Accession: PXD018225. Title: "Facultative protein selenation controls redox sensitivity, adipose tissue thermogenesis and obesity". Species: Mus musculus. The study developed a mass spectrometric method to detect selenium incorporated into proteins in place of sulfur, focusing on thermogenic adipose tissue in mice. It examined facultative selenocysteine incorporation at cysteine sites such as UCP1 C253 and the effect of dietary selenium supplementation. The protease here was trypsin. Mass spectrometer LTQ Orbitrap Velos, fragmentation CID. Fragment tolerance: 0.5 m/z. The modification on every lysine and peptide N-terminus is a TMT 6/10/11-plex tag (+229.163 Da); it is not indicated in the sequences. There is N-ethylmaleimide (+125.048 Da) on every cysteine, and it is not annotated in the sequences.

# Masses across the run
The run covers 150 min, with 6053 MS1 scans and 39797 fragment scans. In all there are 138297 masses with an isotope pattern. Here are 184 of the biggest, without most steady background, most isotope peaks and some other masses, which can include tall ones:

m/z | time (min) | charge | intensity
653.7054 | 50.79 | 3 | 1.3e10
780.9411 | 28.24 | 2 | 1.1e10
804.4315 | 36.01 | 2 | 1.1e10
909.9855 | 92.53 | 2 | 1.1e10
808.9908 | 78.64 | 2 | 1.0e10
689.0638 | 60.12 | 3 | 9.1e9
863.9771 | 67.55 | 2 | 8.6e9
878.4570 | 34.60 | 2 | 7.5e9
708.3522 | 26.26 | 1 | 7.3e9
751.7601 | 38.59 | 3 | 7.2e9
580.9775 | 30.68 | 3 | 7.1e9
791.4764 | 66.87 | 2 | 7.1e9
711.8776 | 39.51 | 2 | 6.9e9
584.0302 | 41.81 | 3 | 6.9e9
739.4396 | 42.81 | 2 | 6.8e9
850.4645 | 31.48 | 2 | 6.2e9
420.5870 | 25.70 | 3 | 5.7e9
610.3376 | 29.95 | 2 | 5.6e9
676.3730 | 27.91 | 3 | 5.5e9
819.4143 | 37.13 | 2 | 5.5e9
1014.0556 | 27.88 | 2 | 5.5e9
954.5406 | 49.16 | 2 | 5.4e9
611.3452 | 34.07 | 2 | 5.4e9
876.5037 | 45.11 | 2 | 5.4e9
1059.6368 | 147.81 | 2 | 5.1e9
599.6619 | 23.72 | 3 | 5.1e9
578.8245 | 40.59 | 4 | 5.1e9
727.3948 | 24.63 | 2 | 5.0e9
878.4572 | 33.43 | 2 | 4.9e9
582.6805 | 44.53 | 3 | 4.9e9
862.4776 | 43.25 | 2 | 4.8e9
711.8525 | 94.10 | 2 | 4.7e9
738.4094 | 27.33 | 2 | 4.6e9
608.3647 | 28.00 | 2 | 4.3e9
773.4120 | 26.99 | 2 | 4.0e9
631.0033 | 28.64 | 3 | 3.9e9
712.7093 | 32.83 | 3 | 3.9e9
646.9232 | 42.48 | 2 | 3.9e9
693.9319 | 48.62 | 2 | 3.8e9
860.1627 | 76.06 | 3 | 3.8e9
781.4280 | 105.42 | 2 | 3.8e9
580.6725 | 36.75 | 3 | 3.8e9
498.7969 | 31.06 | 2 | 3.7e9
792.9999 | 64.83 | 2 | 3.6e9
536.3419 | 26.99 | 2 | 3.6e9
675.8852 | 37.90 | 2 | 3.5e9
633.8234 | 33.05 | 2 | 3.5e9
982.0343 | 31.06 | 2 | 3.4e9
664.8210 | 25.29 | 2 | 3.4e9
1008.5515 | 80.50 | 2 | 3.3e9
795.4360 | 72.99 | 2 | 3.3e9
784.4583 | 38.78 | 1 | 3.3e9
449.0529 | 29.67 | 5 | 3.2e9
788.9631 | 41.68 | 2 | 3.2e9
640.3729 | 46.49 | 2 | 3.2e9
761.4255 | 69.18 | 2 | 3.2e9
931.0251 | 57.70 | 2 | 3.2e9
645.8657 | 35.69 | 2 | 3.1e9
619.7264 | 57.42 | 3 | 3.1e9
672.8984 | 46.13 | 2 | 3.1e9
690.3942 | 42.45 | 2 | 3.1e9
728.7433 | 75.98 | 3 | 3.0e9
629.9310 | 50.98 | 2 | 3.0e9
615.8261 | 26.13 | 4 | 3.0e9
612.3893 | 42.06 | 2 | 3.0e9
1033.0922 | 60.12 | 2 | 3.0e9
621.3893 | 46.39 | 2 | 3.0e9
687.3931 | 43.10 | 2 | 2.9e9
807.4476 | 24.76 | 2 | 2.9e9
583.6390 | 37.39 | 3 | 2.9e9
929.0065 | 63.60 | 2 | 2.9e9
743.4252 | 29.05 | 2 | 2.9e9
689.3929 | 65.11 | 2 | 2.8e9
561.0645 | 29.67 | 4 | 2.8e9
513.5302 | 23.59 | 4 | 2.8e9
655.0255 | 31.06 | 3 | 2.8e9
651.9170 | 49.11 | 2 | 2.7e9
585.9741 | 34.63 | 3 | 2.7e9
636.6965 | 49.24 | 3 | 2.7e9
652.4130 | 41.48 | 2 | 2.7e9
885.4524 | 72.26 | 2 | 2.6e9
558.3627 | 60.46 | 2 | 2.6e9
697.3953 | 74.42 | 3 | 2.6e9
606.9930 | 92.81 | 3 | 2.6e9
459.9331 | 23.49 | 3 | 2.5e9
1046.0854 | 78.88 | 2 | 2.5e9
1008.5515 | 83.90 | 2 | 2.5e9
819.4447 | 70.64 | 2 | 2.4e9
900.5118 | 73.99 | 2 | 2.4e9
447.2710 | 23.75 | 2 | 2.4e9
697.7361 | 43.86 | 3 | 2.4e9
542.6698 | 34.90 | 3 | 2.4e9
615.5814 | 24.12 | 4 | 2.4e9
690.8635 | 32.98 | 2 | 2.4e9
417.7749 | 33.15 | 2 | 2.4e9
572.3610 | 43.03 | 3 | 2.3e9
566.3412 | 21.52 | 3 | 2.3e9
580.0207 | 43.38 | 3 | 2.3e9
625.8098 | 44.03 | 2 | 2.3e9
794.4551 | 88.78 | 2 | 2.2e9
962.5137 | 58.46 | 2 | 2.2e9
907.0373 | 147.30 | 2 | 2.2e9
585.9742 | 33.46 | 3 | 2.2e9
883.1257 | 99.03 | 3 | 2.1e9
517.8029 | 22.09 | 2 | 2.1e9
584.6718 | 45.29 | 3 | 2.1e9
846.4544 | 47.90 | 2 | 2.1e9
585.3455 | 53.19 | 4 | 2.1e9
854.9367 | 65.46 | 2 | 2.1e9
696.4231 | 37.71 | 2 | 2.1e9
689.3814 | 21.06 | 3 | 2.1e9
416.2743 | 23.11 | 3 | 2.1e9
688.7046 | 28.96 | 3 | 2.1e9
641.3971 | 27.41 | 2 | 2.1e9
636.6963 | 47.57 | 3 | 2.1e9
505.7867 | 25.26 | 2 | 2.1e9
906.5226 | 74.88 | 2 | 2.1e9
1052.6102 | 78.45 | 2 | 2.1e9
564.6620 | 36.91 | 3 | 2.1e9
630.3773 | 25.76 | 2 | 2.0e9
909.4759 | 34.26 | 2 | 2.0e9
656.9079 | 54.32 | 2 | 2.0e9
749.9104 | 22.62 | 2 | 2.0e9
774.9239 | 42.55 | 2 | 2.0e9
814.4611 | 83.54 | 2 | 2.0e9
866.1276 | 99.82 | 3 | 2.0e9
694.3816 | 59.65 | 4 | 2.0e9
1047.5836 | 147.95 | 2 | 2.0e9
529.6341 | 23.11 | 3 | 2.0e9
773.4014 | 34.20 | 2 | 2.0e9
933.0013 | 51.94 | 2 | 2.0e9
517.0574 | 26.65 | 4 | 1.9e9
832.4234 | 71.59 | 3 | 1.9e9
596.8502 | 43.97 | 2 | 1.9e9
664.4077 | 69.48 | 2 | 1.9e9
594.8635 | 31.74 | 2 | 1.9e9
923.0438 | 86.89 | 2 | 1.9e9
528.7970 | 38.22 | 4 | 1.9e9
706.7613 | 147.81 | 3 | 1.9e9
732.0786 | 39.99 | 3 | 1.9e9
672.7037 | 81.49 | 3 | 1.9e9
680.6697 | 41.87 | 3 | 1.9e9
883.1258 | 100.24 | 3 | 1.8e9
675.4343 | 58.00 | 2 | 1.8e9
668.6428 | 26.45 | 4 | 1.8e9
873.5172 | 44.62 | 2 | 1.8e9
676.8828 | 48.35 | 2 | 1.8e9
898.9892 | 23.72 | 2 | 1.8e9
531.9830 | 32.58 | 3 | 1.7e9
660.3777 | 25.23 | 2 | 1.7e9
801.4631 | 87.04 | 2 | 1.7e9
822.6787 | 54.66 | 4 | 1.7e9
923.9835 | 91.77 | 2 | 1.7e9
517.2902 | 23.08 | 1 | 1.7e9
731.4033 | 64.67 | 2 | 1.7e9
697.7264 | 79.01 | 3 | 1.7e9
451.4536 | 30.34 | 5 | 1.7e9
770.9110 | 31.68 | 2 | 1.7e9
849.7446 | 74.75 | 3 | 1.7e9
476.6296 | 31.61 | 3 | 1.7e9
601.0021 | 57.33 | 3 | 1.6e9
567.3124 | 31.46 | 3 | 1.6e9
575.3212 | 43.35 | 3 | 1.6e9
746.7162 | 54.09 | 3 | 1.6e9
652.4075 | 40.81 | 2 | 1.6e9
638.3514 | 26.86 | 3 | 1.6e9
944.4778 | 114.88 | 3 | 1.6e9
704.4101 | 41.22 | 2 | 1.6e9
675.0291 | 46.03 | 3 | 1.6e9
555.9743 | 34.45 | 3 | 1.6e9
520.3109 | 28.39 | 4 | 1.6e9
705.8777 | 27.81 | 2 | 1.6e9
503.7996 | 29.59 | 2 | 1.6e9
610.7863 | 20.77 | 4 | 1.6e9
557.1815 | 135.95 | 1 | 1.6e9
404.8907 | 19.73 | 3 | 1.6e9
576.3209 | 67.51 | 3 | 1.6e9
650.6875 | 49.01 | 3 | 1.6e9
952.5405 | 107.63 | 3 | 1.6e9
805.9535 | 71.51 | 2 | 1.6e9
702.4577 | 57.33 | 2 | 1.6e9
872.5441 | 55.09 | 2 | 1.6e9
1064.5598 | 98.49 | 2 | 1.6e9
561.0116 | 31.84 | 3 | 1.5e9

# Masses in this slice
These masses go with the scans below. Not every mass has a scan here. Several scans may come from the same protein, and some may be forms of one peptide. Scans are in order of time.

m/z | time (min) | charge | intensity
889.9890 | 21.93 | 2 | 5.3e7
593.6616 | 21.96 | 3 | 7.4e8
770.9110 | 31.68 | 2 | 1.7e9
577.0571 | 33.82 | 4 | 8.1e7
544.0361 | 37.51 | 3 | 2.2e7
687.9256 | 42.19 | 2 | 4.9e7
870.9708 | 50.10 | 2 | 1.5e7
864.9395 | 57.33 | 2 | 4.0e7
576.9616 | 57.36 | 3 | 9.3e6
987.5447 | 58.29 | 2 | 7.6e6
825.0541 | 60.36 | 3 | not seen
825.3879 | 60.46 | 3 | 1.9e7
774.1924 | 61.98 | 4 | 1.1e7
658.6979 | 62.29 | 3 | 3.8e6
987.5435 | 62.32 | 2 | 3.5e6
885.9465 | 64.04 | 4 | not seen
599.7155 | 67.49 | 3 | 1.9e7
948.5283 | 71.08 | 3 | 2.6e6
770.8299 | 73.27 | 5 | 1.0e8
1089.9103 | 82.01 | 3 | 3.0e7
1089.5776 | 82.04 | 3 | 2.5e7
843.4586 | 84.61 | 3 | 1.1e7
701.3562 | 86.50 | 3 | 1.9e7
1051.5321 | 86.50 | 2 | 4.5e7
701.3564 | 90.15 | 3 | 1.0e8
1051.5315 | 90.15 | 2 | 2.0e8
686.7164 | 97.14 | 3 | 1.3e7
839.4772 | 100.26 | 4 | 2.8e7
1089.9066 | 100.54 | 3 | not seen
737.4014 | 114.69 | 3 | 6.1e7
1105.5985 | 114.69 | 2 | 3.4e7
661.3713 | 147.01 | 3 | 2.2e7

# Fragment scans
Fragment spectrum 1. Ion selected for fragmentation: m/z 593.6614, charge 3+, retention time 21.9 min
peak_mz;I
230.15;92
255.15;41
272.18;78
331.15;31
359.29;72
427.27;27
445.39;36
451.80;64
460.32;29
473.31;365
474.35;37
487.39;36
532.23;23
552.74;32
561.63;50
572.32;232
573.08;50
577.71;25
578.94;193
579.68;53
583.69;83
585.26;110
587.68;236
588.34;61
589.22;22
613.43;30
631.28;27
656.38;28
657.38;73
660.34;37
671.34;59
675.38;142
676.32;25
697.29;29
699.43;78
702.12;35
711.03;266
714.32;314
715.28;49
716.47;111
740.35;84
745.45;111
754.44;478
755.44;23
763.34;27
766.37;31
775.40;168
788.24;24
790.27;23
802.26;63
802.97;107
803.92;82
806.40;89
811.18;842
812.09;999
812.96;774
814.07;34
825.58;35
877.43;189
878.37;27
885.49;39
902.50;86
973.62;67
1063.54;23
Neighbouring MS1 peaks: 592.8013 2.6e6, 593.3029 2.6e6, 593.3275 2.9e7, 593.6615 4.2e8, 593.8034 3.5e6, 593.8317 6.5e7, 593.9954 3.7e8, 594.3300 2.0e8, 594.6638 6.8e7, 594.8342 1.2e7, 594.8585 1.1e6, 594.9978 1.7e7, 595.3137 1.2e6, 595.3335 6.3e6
Assignment: ETQSMAWSKPR
Estimated confidence: 0.99
Runners-up: nothing close
Source protein: Mitochondrial import inner membrane translocase subunit Tim23 (Timm23, Q9WTQ8)
Annotation: 255.15 [y2-NH3], 272.18 [y2], 331.15 [a1], 359.29 [b1], 451.80 [y5++], 460.32 [b2], 487.39 [y6++], 532.23 [b7++], 552.74 [y7++], 588.34 [b3], 589.22 [b3 13C], 657.38 [b4-H2O], 660.34 [y9++], 675.38 [b4], 676.32 [b4 13C], 699.43 [y4-NH3], 711.03 [y10++], 716.47 [y4], 745.45 [b9-H2O++], 754.44 [b9++], 802.97 [b10++], 806.40 [b5], 877.43 [b6], 878.37 [b6 13C], 885.49 [y5-NH3], 902.50 [y5], 973.62 [y6], 1063.54 [b7]

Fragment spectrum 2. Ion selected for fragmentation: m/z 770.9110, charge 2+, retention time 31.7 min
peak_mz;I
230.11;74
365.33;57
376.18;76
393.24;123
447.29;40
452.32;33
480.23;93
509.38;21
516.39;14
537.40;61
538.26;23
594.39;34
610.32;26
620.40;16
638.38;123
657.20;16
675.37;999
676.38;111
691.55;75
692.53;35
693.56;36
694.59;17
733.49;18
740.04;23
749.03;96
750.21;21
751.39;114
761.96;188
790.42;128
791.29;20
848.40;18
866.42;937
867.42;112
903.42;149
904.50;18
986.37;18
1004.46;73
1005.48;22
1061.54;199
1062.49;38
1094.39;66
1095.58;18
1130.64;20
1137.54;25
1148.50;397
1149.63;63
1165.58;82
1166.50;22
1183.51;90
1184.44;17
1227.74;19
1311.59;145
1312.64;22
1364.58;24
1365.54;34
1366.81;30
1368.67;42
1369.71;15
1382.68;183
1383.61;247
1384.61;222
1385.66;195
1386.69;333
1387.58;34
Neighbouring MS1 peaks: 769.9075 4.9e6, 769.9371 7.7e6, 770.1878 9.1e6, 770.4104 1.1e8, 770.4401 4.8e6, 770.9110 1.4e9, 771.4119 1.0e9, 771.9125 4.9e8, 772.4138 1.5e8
Assignment: YSGTLDCAK
Estimated confidence: 0.99
Runners-up: nothing close
Source protein: Mitochondrial carnitine/acylcarnitine carrier protein (Slc25a20, Q9Z2Z6)
Annotation: 365.33 [a1], 376.18 [y1], 393.24 [b1], 447.29 [y2], 480.23 [b2], 509.38 [a3], 537.40 [b3], 538.26 [b3 13C], 610.32 [a4], 620.40 [b4-H2O], 638.38 [b4], 675.37 [y3], 676.38 [y3 13C], 733.49 [b5-H2O], 751.39 [b5], 761.96 [p-H2O++], 790.42 [y4], 791.29 [y4 13C], 848.40 [b6-H2O], 866.42 [b6], 867.42 [b6 13C], 903.42 [y5], 904.50 [y5 13C], 1004.46 [y6], 1005.48 [y6 13C], 1061.54 [y7], 1062.49 [y7 13C], 1094.39 [b7], 1095.58 [b7 13C], 1137.54 [a8], 1148.50 [y8], 1149.63 [y8 13C], 1165.58 [b8], 1166.50 [b8 13C]

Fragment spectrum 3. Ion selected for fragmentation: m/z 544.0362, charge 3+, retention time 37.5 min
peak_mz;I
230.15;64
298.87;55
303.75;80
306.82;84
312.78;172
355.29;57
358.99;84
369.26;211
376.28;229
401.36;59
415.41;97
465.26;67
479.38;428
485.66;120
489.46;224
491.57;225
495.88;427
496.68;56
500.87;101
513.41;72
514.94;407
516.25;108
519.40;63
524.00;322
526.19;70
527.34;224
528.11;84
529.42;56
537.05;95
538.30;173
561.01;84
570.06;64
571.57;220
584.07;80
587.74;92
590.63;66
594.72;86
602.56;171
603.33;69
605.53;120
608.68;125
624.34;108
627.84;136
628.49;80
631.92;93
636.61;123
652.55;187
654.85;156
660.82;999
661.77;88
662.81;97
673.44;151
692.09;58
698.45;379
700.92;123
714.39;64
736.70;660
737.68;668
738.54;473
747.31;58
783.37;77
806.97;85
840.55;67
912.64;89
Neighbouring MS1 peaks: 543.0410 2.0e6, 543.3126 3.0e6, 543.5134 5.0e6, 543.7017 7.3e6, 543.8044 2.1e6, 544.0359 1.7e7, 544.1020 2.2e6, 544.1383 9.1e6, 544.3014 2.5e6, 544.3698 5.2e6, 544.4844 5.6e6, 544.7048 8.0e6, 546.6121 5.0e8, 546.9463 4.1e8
Assignment: EKLQAILK
Estimated confidence: 0.99
Runners-up: nothing close
Source protein: Peroxisomal membrane protein 4 (Pxmp4, Q9JJW0)
Annotation: 376.28 [y1], 401.36 [y5++], 415.41 [b3++], 479.38 [b4++], 489.46 [y2], 514.94 [b5++], 538.30 [p-H2O+++], 571.57 [b6++], 602.56 [y3], 636.61 [y7++], 673.44 [y4], 698.45 [b2-H2O]

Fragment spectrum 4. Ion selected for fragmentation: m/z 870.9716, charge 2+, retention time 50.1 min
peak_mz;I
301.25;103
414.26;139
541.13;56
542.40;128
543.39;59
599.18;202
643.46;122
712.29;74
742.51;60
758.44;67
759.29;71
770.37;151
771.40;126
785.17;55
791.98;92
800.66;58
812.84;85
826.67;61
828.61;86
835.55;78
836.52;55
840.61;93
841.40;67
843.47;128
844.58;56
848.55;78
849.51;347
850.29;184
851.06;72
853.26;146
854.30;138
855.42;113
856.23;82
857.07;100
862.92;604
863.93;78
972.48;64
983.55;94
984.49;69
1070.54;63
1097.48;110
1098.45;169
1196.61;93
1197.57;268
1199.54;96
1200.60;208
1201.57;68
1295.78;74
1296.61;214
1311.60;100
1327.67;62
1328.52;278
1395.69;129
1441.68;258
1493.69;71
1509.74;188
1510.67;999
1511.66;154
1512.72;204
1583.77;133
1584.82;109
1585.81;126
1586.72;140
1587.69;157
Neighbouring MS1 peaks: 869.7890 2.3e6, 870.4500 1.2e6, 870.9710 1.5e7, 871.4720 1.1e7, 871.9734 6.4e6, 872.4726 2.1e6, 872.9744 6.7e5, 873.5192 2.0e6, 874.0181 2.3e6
Assignment: AIQCVNNVVVDGR
Estimated confidence: 0.99
Runners-up: nothing close
Source protein: CCR4-NOT transcription complex subunit 4 (Cnot4, Q8BT14)
Annotation: 301.25 [b1], 414.26 [b2], 542.40 [b3], 543.39 [b3 13C], 742.51 [a4], 758.44 [y7], 770.37 [b4], 862.92 [p-NH3++], 983.55 [b6], 984.49 [b6 13C], 1097.48 [b7], 1196.61 [b8], 1199.54 [y10], 1295.78 [b9], 1327.67 [y11], 1509.74 [b11]

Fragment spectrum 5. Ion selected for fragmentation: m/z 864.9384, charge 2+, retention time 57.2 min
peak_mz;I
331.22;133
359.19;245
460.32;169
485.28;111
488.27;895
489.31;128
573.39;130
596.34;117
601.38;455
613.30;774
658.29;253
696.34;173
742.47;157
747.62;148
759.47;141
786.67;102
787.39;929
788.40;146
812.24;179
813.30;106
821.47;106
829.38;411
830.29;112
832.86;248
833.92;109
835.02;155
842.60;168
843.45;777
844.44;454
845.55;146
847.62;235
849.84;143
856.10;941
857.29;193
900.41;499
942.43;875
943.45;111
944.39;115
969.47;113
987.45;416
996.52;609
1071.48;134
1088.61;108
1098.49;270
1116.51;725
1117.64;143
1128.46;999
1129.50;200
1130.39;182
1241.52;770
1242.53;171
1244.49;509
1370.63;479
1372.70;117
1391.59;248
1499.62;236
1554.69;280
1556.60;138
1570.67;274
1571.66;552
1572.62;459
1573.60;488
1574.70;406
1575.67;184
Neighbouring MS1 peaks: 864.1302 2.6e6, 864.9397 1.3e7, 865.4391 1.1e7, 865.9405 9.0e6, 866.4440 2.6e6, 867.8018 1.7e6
Assignment: EELGELSEQFYR
Estimated confidence: 0.99
Runners-up: nothing close
Source protein: Lon protease homolog 2, peroxisomal (Lonp2, Q9DBN5)
Annotation: 331.22 [a1], 359.19 [b1], 460.32 [a2], 485.28 [y3], 488.27 [b2], 489.31 [b2 13C], 573.39 [a3], 601.38 [b3], 613.30 [y4], 658.29 [b4], 787.39 [b5], 788.40 [b5 13C], 829.38 [y6], 830.29 [y6 13C], 856.10 [p-H2O++], 900.41 [b6], 942.43 [y7], 943.45 [y7 13C], 969.47 [b7-H2O], 987.45 [b7], 1071.48 [y8], 1098.49 [b8-H2O], 1116.51 [b8], 1117.64 [b8 13C], 1128.46 [y9], 1129.50 [y9 13C], 1241.52 [y10], 1242.53 [y10 13C], 1244.49 [b9], 1370.63 [y11], 1391.59 [b10], 1554.69 [b11]

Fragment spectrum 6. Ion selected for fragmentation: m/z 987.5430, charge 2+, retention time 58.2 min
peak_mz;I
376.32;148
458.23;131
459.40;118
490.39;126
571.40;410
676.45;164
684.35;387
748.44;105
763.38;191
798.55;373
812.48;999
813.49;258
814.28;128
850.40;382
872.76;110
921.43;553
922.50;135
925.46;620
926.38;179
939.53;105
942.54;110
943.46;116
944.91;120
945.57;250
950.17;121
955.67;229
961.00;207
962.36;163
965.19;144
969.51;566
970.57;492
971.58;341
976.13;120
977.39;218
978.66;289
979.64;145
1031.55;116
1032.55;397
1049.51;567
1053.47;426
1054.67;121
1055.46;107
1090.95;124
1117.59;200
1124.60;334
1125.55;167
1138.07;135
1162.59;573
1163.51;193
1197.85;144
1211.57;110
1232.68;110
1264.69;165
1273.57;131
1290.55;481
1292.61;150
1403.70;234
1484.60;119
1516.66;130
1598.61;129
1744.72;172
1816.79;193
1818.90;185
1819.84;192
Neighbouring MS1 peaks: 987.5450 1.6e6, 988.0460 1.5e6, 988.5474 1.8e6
Assignment: CLLQIQASSGENK
Estimated confidence: 0.99
Runners-up: nothing close
Source protein: Mitochondrial carnitine/acylcarnitine carrier protein (Slc25a20, Q9Z2Z6)
Annotation: 376.32 [y1], 458.23 [b1], 490.39 [y2], 571.40 [b2], 676.45 [y4], 684.35 [b3], 763.38 [y5], 812.48 [b4], 813.49 [b4 13C], 850.40 [y6], 921.43 [y7], 922.50 [y7 13C], 925.46 [b5], 926.38 [b5 13C], 978.66 [p-H2O++], 1031.55 [y8-H2O], 1049.51 [y8], 1053.47 [b6], 1054.67 [b6 13C], 1124.60 [b7], 1125.55 [b7 13C], 1162.59 [y9], 1163.51 [y9 13C], 1211.57 [b8], 1290.55 [y10], 1403.70 [y11], 1484.60 [b11]

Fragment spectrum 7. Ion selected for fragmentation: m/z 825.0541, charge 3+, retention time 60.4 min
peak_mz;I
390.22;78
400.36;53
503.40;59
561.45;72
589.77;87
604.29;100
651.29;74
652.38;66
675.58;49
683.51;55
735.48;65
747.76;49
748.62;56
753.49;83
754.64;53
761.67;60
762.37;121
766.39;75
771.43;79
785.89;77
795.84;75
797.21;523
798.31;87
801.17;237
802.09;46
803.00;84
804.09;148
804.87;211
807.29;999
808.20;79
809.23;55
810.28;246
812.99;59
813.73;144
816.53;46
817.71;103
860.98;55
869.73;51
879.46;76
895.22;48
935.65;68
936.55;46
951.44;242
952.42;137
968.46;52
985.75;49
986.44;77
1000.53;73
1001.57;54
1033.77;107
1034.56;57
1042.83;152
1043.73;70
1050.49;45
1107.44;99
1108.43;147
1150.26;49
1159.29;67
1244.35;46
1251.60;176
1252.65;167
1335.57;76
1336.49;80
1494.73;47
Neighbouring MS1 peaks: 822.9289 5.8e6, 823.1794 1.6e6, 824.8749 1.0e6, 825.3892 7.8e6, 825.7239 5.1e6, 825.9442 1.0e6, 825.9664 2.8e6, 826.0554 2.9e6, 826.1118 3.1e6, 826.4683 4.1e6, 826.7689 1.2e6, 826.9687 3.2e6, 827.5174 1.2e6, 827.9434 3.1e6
Assignment: NGSYDIGMACGVESMTLSQR
Estimated confidence: 0.99
Runners-up: nothing close
Source protein: 3-ketoacyl-CoA thiolase B, peroxisomal (Acaa1b, Q8VCH0)
Annotation: 390.22 [y3], 503.40 [y4], 604.29 [y5], 651.29 [b4], 735.48 [y6], 766.39 [b5], 860.98 [b14-H2O++], 879.46 [b6], 951.44 [y8], 952.42 [y8 13C], 1033.77 [b17-H2O++], 1042.83 [b17++], 1107.44 [y10], 1335.57 [y11], 1336.49 [y11 13C]

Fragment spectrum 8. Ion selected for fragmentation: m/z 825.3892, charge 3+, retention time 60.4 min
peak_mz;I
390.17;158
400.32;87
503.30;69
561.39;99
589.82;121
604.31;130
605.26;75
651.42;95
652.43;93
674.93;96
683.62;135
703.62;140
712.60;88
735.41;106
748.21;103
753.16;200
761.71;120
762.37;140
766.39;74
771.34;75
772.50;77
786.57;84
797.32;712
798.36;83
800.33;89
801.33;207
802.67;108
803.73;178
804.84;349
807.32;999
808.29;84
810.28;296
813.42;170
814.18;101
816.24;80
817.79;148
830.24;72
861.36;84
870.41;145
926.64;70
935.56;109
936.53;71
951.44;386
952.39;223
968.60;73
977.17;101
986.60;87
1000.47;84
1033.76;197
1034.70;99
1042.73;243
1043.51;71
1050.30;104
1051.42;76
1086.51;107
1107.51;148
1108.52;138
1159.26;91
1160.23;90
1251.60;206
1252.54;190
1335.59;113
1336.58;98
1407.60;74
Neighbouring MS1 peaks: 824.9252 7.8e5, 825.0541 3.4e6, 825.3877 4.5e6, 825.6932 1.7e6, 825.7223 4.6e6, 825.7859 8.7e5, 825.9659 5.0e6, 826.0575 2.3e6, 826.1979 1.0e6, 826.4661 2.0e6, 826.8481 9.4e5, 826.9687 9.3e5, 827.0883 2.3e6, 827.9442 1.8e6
Assignment: NGSYDIGMACGVESMTLSQR via the M+1 peak
Estimated confidence: 0.98
Runners-up: nothing close
Source protein: 3-ketoacyl-CoA thiolase B, peroxisomal (Acaa1b, Q8VCH0)
Annotation: 390.17 [y3], 503.30 [y4], 604.31 [y5], 651.42 [b4], 674.93 [b10-H2O++], 712.60 [b11++], 735.41 [y6], 761.71 [b12++], 766.39 [b5], 926.64 [b15-H2O++], 935.56 [b15++], 951.44 [y8], 952.39 [y8 13C], 1042.73 [b17++], 1107.51 [y10], 1335.59 [y11], 1336.58 [y11 13C]

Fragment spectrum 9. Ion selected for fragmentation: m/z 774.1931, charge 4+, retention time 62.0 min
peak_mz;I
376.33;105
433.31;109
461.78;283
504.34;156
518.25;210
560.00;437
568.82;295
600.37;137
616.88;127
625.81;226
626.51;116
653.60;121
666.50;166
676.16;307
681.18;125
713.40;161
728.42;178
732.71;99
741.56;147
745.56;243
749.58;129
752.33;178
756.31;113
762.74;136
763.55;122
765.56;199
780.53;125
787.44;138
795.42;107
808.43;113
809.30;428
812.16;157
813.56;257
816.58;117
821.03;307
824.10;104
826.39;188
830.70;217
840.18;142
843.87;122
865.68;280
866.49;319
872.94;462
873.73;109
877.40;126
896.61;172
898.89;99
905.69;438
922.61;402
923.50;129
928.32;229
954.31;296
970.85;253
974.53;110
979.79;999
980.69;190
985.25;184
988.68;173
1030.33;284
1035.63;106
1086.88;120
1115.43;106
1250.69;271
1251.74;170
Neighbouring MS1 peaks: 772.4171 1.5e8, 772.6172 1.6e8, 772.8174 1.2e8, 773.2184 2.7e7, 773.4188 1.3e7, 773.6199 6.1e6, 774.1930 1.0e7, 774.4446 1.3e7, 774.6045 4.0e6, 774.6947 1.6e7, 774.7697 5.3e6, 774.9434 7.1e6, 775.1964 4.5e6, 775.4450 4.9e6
Assignment: QLEQHGLTPQQIQIPQHTTLAIITR
Estimated confidence: 0.99
Runners-up: nothing close
Source protein: Lon protease homolog 2, peroxisomal (Lonp2, Q9DBN5)
Annotation: 433.31 [b5++], 600.37 [b3], 728.42 [b4], 745.56 [b11++], 787.44 [y7], 865.68 [b5], 922.61 [b6 or b14++], 979.79 [y17++], 1030.33 [y18++], 1035.63 [b7], 1086.88 [y19++], 1115.43 [y20++], 1250.69 [y11], 1251.74 [y11 13C]

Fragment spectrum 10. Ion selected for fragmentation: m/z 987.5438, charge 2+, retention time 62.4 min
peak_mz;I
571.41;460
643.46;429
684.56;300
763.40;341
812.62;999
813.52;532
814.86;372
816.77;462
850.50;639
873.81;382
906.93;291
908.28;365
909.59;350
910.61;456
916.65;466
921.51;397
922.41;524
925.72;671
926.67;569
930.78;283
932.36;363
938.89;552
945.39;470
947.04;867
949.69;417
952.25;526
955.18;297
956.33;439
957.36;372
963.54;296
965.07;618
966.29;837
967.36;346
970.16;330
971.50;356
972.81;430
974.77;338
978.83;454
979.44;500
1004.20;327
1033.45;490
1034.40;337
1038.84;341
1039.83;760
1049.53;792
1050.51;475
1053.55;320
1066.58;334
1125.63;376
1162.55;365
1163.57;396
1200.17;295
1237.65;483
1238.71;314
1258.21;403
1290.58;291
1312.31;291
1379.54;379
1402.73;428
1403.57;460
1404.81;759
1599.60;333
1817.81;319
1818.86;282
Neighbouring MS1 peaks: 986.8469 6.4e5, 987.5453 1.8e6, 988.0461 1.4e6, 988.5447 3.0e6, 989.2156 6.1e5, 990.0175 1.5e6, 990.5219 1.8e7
The same precursor as scan 6, but 4 min later. Shared peaks include that scan's b6, y5, y6, y7, y8, y9, y10 and y11.
Assignment: CLLQIQASSGENK
Estimated confidence: 0.99
Runners-up: nothing close
Source protein: Mitochondrial carnitine/acylcarnitine carrier protein (Slc25a20, Q9Z2Z6)
Annotation: 571.41 [b2], 684.56 [b3], 763.40 [y5], 812.62 [b4], 813.52 [b4 13C], 850.50 [y6], 921.51 [y7], 925.72 [b5], 978.83 [p-H2O++], 1049.53 [y8], 1050.51 [y8 13C], 1053.55 [b6], 1162.55 [y9], 1290.58 [y10], 1403.57 [y11]

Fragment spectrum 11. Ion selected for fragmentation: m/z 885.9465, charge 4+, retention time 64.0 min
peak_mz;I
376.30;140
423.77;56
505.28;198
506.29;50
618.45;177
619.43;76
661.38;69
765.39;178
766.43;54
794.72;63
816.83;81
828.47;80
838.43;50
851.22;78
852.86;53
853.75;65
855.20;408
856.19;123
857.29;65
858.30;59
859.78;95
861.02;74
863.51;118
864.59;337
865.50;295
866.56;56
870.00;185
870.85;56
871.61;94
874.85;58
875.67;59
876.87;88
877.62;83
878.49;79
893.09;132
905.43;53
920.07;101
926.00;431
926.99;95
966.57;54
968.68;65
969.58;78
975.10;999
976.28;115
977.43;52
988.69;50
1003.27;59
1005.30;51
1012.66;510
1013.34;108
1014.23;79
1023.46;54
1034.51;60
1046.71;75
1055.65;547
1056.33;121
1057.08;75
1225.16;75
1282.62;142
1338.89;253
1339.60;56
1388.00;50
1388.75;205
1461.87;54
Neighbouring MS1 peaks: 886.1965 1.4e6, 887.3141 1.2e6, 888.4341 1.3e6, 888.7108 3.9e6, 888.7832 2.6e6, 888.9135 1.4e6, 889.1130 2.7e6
Assignment: RIPHIPGTLEDEEEEEDNDDIVM(+15.99)LEK via the M+1 peak
Estimated confidence: 0.65
Runners-up: RIPHIPGTLEDEEEEEDN(+0.98)DDIVM(+15.99)LEK [0.25]
The extra dalton could be deamidation or an isotope peak.
Source protein: Lon protease homolog 2, peroxisomal (Lonp2, Q9DBN5)
Annotation (best match): 376.30 [y1], 505.28 [y2], 506.29 [y2 13C], 618.45 [y3], 619.43 [y3 13C], 661.38 [y9++], 765.39 [y4], 766.43 [y4 13C], 816.83 [b19+++], 828.47 [b5-H2O], 855.20 [b20+++], 864.59 [y5], 893.09 [b21+++], 926.00 [b22+++], 975.10 [b23+++], 1012.66 [b24+++], 1055.65 [b25+++], 1338.89 [b21++ or y21-H2O++], 1461.87 [b23++]

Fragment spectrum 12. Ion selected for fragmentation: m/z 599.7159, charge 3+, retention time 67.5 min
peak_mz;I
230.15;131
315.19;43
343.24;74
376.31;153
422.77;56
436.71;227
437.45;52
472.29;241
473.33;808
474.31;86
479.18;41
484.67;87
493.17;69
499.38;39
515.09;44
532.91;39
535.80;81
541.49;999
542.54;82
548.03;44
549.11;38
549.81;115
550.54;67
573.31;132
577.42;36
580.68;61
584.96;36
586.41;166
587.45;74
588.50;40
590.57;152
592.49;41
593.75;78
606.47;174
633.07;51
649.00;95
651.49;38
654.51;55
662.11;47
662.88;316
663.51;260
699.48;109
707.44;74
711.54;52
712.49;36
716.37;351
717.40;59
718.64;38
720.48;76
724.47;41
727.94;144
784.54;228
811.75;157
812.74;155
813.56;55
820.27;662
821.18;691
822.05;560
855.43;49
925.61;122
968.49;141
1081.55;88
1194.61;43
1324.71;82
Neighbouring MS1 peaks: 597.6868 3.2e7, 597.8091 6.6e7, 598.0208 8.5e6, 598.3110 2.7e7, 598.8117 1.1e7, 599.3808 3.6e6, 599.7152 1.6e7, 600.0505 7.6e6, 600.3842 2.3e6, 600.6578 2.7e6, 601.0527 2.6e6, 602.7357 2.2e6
Assignment: LEEDRLLLLPK
Estimated confidence: 0.99
Runners-up: nothing close
Source protein: Transmembrane protein 276 (Tmem276, P0DW86)
Annotation: 315.19 [a1], 343.24 [b1], 376.31 [y1], 436.71 [b5++], 472.29 [b2], 473.33 [y2], 474.31 [y2 13C], 541.49 [y7++], 549.81 [b7++], 573.31 [a3], 586.41 [y3], 587.45 [y3 13C], 593.75 [p-H2O+++], 606.47 [b8++], 662.88 [b9++], 663.51 [y9++], 699.48 [y4], 711.54 [b10++], 716.37 [b4], 717.40 [b4 13C], 727.94 [y10++], 855.43 [b5-NH3], 925.61 [y6], 968.49 [b6-NH3], 1324.71 [b9]

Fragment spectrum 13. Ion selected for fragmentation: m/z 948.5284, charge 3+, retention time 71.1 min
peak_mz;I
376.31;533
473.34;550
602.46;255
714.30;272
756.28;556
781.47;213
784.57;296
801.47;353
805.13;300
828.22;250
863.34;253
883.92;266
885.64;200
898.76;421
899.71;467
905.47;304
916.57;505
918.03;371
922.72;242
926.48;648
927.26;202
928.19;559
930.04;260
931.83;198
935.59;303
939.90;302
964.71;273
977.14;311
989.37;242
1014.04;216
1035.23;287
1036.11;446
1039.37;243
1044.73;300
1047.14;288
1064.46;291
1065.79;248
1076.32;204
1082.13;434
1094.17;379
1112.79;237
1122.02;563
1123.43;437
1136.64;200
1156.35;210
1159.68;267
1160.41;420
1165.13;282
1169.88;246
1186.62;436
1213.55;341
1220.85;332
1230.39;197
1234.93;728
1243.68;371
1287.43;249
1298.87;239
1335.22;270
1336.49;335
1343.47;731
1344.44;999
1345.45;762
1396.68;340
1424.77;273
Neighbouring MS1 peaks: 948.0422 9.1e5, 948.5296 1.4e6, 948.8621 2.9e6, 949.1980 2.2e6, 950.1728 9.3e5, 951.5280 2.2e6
Assignment: ELGQGSFGMVYEGNAKDIIK
Estimated confidence: 0.99
Runners-up: nothing close
Source protein: Insulin receptor (Insr, P15208)
Annotation: 376.31 [y1], 602.46 [y3], 714.30 [b5], 801.47 [b6], 805.13 [y10++], 885.64 [b15++], 1064.46 [b16++], 1065.79 [y15++], 1094.17 [y16++], 1112.79 [b17-H2O++], 1122.02 [b17++], 1136.64 [b9], 1186.62 [y18++], 1234.93 [b19++], 1243.68 [y19++], 1298.87 [y8-H2O]

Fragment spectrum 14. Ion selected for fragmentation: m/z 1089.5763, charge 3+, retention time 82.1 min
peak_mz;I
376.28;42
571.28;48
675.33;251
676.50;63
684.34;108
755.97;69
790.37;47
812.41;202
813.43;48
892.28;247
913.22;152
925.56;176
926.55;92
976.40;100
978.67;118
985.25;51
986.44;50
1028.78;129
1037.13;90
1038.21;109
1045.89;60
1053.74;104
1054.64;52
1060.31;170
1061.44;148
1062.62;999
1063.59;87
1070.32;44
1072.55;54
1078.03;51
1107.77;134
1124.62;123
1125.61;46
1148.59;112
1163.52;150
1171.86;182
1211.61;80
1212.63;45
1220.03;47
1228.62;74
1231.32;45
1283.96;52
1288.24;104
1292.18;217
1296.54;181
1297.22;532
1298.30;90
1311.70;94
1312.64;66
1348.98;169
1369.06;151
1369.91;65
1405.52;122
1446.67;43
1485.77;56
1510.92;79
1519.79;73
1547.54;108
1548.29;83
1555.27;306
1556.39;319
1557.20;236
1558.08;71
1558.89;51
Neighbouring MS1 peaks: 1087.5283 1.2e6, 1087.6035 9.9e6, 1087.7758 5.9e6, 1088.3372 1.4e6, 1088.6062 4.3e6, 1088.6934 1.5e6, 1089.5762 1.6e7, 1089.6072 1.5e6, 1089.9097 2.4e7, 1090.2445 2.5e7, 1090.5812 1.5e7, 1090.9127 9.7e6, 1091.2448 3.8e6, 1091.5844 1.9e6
Against scan 10, this peptide measures about 1292.63 Da heavier. Recurring here: that scan's b2, b3, b4 and b5.
Assignment: CLLQIQASSGENKYSGTLDCAK
Estimated confidence: 0.99
Runners-up: nothing close
Source protein: Mitochondrial carnitine/acylcarnitine carrier protein (Slc25a20, Q9Z2Z6)
Annotation: 376.28 [y1], 571.28 [b2], 675.33 [y3], 676.50 [y3 13C], 684.34 [b3], 790.37 [y4], 812.41 [b4], 813.43 [b4 13C], 892.28 [y11++], 925.56 [b5], 926.55 [b5 13C], 978.67 [b13++], 985.25 [y13++], 1028.78 [y14++], 1060.31 [b14++], 1107.77 [y16++], 1124.62 [b7], 1125.61 [b7 13C], 1148.59 [y8], 1171.86 [y17++], 1211.61 [b8], 1212.63 [b8 13C], 1228.62 [y18++], 1292.18 [y19++], 1296.54 [b19++], 1311.70 [y9], 1312.64 [y9 13C], 1348.98 [y20++], 1405.52 [y21++], 1446.67 [b21++]

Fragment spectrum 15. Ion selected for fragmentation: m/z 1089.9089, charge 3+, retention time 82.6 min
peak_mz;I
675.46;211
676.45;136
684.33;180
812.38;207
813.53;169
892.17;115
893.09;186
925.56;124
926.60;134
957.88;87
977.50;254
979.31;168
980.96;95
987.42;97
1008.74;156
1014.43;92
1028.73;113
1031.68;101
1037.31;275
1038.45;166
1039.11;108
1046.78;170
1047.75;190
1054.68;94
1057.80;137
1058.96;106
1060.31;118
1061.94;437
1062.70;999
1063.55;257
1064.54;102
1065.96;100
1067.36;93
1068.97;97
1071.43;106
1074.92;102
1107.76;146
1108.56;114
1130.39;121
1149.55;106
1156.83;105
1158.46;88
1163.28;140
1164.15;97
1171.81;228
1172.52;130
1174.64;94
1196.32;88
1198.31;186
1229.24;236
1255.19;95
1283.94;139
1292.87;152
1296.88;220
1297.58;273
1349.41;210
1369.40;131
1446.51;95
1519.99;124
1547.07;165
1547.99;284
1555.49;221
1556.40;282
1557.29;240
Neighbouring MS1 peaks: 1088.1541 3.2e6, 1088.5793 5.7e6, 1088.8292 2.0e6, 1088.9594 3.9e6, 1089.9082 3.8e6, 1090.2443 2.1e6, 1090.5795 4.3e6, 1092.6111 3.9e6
Assignment: CLLQIQASSGENKYSGTLDCAK via the M+1 peak
Estimated confidence: 0.45
Runners-up: CLLQ(+0.98)IQASSGENKYSGTLDCAK [0.20]; CLLQIQ(+0.98)ASSGENKYSGTLDCAK [0.20]; something else [0.15]
Source protein: Mitochondrial carnitine/acylcarnitine carrier protein (Slc25a20, Q9Z2Z6)
Annotation (best match): 675.46 [y3], 684.33 [b3], 812.38 [b4], 892.17 [y11++], 925.56 [b5], 1028.73 [y14++], 1060.31 [b14++], 1061.94 [y7], 1107.76 [y16++], 1171.81 [y17++], 1296.88 [b19++], 1446.51 [b21++]

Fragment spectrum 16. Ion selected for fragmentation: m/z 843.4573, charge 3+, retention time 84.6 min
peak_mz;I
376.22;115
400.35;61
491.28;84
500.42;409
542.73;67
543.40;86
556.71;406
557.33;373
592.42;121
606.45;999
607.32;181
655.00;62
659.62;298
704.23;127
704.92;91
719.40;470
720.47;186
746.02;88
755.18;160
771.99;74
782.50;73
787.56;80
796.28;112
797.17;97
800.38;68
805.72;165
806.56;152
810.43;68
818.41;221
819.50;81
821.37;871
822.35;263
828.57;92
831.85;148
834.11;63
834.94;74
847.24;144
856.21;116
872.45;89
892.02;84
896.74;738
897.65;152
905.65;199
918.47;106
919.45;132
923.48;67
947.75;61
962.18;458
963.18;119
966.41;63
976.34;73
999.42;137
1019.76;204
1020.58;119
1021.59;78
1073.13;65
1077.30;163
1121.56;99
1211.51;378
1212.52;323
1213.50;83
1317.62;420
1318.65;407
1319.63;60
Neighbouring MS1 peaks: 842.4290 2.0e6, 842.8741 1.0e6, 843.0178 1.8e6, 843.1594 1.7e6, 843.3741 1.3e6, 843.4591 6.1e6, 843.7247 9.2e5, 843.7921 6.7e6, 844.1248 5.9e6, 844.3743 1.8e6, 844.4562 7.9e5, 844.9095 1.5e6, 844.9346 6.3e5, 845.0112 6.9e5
Assignment: GCFHAEIVPVTTTVLN(+0.98)DK
Estimated confidence: 0.98
Runners-up: nothing close
Source protein: 3-ketoacyl-CoA thiolase B, peroxisomal (Acaa1b, Q8VCH0)
Annotation: 376.22 [y1], 400.35 [b4++], 491.28 [y2], 500.42 [b6++], 556.71 [b7++], 606.45 [b8++ or y3], 655.00 [b9++], 659.62 [y10++], 704.23 [b10++], 719.40 [y4], 720.47 [y4 13C], 746.02 [b11-H2O++], 755.18 [b11++], 800.38 [y5-H2O], 805.72 [b12++], 818.41 [y5], 819.50 [y5 13C], 856.21 [b13++], 905.65 [b14++], 919.45 [y6], 962.18 [b15++], 999.42 [b6], 1019.76 [b16++], 1077.30 [b17++], 1121.56 [y8], 1211.51 [b8], 1212.52 [b8 13C], 1317.62 [y10], 1318.65 [y10 13C]

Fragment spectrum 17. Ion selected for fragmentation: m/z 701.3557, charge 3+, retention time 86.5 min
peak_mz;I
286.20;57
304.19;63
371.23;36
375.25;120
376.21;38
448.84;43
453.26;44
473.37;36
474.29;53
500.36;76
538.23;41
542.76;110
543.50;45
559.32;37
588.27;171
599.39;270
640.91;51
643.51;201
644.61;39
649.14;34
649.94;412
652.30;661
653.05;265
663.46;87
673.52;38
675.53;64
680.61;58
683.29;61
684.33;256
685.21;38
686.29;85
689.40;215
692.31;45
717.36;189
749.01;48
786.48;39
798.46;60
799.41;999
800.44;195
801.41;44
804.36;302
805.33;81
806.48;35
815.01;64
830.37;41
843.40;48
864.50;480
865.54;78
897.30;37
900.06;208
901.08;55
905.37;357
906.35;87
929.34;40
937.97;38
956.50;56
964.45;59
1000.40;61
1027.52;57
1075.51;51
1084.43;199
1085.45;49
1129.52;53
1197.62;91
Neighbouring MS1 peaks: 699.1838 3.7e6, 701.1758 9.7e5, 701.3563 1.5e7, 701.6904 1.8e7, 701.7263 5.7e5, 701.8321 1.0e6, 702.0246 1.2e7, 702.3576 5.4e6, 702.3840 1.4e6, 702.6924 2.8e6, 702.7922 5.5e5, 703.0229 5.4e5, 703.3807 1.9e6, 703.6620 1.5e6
Assignment: DCLIPMGITSENVAER
Estimated confidence: 0.99
Runners-up: nothing close
Source protein: 3-ketoacyl-CoA thiolase B, peroxisomal (Acaa1b, Q8VCH0)
Annotation: 304.19 [y2], 375.25 [y3], 376.21 [y3 13C], 453.26 [y8++], 474.29 [y4], 538.23 [y10++], 542.76 [b7++], 588.27 [y5], 599.39 [b8++], 643.51 [y12-H2O++], 649.94 [b9++], 652.30 [y12++], 684.33 [b10-H2O++], 686.29 [b3], 717.36 [y6], 799.41 [b4], 800.44 [b4 13C], 804.36 [y7], 805.33 [y7 13C], 815.01 [b12++], 864.50 [b13++], 900.06 [b14++], 905.37 [y8], 906.35 [y8 13C], 964.45 [b15++], 1027.52 [b6], 1075.51 [y10], 1084.43 [b7], 1085.45 [b7 13C], 1197.62 [b8]

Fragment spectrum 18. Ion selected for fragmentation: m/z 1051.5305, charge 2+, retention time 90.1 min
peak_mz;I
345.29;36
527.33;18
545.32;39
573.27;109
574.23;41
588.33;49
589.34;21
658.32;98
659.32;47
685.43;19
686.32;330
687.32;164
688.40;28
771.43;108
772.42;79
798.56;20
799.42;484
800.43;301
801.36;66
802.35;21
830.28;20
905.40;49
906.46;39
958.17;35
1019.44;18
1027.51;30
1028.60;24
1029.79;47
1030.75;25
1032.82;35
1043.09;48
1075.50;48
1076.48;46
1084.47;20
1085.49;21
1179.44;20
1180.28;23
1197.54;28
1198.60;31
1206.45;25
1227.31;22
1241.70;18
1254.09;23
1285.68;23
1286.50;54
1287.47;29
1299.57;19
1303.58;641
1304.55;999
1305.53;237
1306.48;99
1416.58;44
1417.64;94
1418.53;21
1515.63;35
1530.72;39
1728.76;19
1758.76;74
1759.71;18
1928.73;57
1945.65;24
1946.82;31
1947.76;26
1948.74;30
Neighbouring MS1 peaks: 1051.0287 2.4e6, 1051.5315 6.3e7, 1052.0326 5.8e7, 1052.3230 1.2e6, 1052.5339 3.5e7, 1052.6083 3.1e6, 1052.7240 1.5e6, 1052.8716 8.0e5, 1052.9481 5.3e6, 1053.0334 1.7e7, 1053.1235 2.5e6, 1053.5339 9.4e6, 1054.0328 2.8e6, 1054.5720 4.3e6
Same neutral mass as scan 17, at another charge, but 4 min later. The peaks in common include scan 17's b3, b4, b6, b7, b8, y5, y8 and y10.
Assignment: DCLIPMGITSENVAER
Estimated confidence: 0.99
Runners-up: nothing close
Source protein: 3-ketoacyl-CoA thiolase B, peroxisomal (Acaa1b, Q8VCH0)
Annotation: 345.29 [b1], 545.32 [a2], 573.27 [b2], 574.23 [b2 13C], 588.33 [y5], 589.34 [y5 13C], 658.32 [a3], 686.32 [b3], 687.32 [b3 13C], 771.43 [a4], 799.42 [b4], 800.43 [b4 13C], 905.40 [y8], 1027.51 [b6], 1028.60 [b6 13C], 1075.50 [y10], 1084.47 [b7], 1197.54 [b8], 1206.45 [y11], 1285.68 [y12-H2O], 1286.50 [y12-NH3], 1287.47 [y12-NH3 13C], 1303.58 [y12], 1416.58 [y13]

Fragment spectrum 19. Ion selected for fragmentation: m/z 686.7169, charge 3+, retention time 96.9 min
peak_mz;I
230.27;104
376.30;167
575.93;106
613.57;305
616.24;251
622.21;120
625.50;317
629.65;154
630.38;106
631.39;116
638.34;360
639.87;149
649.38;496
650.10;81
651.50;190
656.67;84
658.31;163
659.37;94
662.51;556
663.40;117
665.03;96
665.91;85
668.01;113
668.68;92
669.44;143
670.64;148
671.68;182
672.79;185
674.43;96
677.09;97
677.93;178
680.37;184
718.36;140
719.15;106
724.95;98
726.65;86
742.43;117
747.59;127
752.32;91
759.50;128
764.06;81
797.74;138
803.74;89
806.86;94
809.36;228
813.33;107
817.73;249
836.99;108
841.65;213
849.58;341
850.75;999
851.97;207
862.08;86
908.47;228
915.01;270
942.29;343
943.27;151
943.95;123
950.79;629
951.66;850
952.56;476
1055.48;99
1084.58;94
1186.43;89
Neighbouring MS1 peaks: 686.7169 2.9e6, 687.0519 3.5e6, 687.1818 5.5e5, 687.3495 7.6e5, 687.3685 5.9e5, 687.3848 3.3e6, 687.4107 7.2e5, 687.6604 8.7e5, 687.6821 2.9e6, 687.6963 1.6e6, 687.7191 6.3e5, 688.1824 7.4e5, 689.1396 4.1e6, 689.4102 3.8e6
Assignment: MGFDEVFMINLKR
Estimated confidence: 0.99
Runners-up: nothing close
Source protein: Procollagen galactosyltransferase 1 (Colgalt1, Q8K297)
Annotation: 575.93 [y7++], 625.50 [y8++], 680.37 [b4], 747.59 [y10++], 759.50 [y4], 764.06 [b11++], 809.36 [b5], 849.58 [y12++], 908.47 [b6], 942.29 [b12++], 1055.48 [b7], 1186.43 [b8]

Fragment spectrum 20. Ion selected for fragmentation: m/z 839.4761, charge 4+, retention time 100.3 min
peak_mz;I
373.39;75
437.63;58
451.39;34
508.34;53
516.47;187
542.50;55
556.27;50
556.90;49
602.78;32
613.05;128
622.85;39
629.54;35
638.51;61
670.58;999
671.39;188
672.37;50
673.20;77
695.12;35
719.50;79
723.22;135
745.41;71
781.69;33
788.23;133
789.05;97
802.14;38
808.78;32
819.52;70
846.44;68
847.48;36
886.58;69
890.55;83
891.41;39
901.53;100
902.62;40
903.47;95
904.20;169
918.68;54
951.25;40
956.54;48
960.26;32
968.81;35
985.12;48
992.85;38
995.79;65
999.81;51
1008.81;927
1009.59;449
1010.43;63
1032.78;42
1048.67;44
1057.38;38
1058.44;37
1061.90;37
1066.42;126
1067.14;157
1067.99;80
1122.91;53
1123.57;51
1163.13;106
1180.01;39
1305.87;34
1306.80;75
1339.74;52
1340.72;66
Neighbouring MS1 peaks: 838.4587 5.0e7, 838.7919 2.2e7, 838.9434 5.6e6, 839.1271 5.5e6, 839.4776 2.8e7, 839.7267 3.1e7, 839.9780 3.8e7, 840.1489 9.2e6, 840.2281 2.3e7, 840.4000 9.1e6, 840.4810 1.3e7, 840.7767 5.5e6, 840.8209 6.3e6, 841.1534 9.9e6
Assignment: RFPDGVPLLDPIDDMGIQDQGLKK
Estimated confidence: 0.99
Runners-up: nothing close
Source protein: Exosome RNA helicase MTR4 (Mtrex, Q9CZU3)
Annotation: 516.47 [y5++], 613.05 [b9++], 670.58 [b10++], 723.22 [y9++], 745.41 [b4], 788.23 [y10++], 886.58 [y4-NH3], 890.55 [b14++], 901.53 [b6], 902.62 [b6 13C], 903.47 [y4 or y12++], 1008.81 [y14++], 1066.42 [y15++], 1305.87 [y20++], 1339.74 [b10]

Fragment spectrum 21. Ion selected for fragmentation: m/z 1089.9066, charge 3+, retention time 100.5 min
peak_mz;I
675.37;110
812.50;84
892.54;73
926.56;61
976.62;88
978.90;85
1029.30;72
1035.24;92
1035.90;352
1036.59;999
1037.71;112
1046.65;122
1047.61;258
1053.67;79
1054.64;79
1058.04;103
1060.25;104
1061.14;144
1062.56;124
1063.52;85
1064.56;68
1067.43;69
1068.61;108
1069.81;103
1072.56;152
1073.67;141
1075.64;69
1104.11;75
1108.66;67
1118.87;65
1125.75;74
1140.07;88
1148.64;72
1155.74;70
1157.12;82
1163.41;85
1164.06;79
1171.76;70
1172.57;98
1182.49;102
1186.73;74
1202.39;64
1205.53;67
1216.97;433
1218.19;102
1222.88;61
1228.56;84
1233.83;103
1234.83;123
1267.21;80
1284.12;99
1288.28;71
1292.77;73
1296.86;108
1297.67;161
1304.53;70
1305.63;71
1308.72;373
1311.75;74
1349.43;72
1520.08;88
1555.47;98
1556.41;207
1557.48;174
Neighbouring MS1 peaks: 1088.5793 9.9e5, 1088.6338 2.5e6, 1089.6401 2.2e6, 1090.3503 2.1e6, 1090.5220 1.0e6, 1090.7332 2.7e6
Relative to scan 14, the neutral mass is about 0.99 Da heavier. The peaks in common include scan 14's b4, b13++, y3, y8, y9, y11++, y18++ and y20++.
Assignment: CLLQIQASSGEN(+0.98)KYSGTLDCAK
Estimated confidence: 0.90
Runners-up: nothing close
Source protein: Mitochondrial carnitine/acylcarnitine carrier protein (Slc25a20, Q9Z2Z6)
Annotation: 675.37 [y3], 812.50 [b4], 892.54 [y11++], 976.62 [y13-H2O++], 978.90 [b13++], 1029.30 [y14++], 1036.59 [b6-NH3], 1037.71 [b6-NH3 13C], 1053.67 [b6], 1072.56 [y15++], 1104.11 [b15++], 1148.64 [y8], 1172.57 [y17++], 1228.56 [y18++], 1288.28 [b19-H2O++], 1292.77 [y19++], 1311.75 [y9], 1349.43 [y20++]

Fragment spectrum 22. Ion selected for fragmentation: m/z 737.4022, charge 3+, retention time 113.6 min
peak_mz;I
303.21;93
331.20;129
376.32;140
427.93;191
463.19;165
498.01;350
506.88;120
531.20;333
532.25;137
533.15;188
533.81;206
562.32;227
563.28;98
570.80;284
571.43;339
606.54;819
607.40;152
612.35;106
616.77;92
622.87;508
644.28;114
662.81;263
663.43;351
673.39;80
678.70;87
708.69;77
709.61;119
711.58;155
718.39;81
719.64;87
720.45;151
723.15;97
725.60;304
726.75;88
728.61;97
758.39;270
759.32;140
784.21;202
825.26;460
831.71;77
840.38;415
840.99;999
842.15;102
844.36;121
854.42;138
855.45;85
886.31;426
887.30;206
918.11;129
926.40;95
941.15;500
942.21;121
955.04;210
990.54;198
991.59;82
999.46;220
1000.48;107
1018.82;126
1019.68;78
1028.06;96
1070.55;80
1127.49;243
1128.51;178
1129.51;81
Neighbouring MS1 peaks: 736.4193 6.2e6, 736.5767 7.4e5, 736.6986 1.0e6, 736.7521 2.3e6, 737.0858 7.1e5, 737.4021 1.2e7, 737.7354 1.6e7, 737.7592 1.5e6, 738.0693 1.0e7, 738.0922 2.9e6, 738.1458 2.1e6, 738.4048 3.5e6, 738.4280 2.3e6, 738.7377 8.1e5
Assignment: TPAILEASAGAIQNLCAGR
Estimated confidence: 0.99
Runners-up: nothing close
Source protein: Catenin delta-1 (Ctnnd1, P30999)
Annotation: 303.21 [y3 or a1], 331.20 [b1], 531.20 [y4], 532.25 [y4 13C], 570.80 [b10++], 606.54 [b11++], 612.35 [b4], 644.28 [y5], 662.81 [b12++], 678.70 [y13++], 725.60 [b5], 726.75 [b5 13C], 758.39 [y6], 759.32 [y6 13C], 784.21 [b14++], 831.71 [b15-H2O++], 840.38 [b15++], 854.42 [b6], 855.45 [b6 13C], 886.31 [y7], 887.30 [y7 13C], 999.46 [y8], 1000.48 [y8 13C], 1018.82 [b18++], 1070.55 [y9], 1127.49 [y10], 1128.51 [y10 13C]

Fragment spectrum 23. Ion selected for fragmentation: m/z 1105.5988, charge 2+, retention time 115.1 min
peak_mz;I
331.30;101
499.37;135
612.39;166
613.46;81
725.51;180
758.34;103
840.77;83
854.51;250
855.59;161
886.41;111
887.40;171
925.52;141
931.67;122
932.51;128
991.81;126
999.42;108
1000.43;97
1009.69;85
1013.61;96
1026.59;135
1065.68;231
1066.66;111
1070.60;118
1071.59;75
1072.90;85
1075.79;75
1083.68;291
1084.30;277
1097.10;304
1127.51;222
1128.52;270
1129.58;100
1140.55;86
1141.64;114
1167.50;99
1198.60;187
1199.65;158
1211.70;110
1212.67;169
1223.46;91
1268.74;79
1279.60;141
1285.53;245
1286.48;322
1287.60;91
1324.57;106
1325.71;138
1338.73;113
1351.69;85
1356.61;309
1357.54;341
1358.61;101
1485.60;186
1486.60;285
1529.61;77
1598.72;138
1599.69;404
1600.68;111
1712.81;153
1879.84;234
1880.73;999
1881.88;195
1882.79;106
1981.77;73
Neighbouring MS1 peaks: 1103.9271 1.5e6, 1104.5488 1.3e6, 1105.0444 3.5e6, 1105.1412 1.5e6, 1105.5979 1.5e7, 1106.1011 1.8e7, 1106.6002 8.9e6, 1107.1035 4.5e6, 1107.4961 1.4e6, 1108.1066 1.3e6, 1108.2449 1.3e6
The same neutral mass as scan 22, in a different charge state, but 2 min later. Recurring here: that scan's b4, b5, b6, y6, y7, y8, y9 and y10.
Assignment: TPAILEASAGAIQNLCAGR
Estimated confidence: 0.99
Runners-up: nothing close
Source protein: Catenin delta-1 (Ctnnd1, P30999)
Annotation: 331.30 [b1], 499.37 [b3], 612.39 [b4], 613.46 [b4 13C], 725.51 [b5], 758.34 [y6], 854.51 [b6], 855.59 [b6 13C], 886.41 [y7], 925.52 [b7], 999.42 [y8], 1065.68 [b9-H2O], 1066.66 [b9-H2O 13C], 1070.60 [y9], 1071.59 [y9 13C], 1083.68 [b9], 1127.51 [y10], 1140.55 [b10], 1198.60 [y11], 1199.65 [y11 13C], 1211.70 [b11], 1268.74 [y12-NH3], 1285.53 [y12], 1338.73 [y13-H2O], 1356.61 [y13], 1485.60 [y14], 1598.72 [y15], 1879.84 [y18]

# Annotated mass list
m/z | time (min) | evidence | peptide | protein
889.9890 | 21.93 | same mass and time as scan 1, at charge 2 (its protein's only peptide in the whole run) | ETQSMAWSKPR | Timm23 (rests on one peptide)
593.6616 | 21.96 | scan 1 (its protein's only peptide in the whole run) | ETQSMAWSKPR | Timm23 (rests on one peptide)
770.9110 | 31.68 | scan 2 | YSGTLDCAK | Slc25a20
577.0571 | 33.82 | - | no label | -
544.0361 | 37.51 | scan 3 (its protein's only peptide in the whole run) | EKLQAILK | Pxmp4 (rests on one peptide)
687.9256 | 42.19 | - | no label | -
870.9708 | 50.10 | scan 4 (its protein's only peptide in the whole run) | AIQCVNNVVVDGR | Cnot4 (rests on one peptide)
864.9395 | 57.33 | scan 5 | EELGELSEQFYR | Lonp2
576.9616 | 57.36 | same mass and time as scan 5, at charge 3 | EELGELSEQFYR | Lonp2
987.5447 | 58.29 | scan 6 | CLLQIQASSGENK | Slc25a20
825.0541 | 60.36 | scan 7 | NGSYDIGMACGVESMTLSQR | Acaa1b
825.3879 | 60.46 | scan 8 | NGSYDIGMACGVESMTLSQR via the M+1 peak | Acaa1b
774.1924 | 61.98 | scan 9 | QLEQHGLTPQQIQIPQHTTLAIITR | Lonp2
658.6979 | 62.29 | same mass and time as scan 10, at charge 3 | CLLQIQASSGENK | Slc25a20
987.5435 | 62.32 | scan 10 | CLLQIQASSGENK | Slc25a20
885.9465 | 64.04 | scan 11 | RIPHIPGTLEDEEEEEDNDDIVM(+15.99)LEK via the M+1 peak (uncertain) | Lonp2
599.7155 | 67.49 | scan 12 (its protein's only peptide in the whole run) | LEEDRLLLLPK | Tmem276 (rests on one peptide)
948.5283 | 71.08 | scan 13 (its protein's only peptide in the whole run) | ELGQGSFGMVYEGNAKDIIK | Insr (rests on one peptide)
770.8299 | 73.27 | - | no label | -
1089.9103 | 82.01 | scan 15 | CLLQIQASSGENKYSGTLDCAK via the M+1 peak (modification uncertain) | Slc25a20
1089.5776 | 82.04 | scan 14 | CLLQIQASSGENKYSGTLDCAK | Slc25a20
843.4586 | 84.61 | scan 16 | GCFHAEIVPVTTTVLN(+0.98)DK | Acaa1b
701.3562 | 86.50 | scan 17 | DCLIPMGITSENVAER | Acaa1b
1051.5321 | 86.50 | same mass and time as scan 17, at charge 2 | DCLIPMGITSENVAER | Acaa1b
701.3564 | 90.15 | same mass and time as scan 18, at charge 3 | DCLIPMGITSENVAER | Acaa1b
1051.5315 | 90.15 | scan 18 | DCLIPMGITSENVAER | Acaa1b
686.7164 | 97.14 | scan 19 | MGFDEVFMINLKR | Colgalt1
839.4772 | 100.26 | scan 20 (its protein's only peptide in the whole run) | RFPDGVPLLDPIDDMGIQDQGLKK | Mtrex (rests on one peptide)
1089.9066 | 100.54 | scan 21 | CLLQIQASSGEN(+0.98)KYSGTLDCAK | Slc25a20
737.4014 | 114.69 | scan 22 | TPAILEASAGAIQNLCAGR | Ctnnd1
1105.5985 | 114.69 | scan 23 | TPAILEASAGAIQNLCAGR | Ctnnd1
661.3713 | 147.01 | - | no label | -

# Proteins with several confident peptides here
- Scans 2, 6, 10, 14, 15 and 21: 3 peptides of Mitochondrial carnitine/acylcarnitine carrier protein (Slc25a20, Q9Z2Z6). These scans cover residues 136-157 of its 301 residues.
- Scans 5, 9 and 11: 3 peptides of Lon protease homolog 2, peroxisomal (Lonp2, Q9DBN5). These scans cover residues 141-152, 250-275 and 530-554 of its 852 residues.
- Scans 7, 8, 16, 17 and 18: 3 peptides of 3-ketoacyl-CoA thiolase B, peroxisomal (Acaa1b, Q8VCH0). These scans cover residues 139-158, 176-191 and 217-234 of its 424 residues.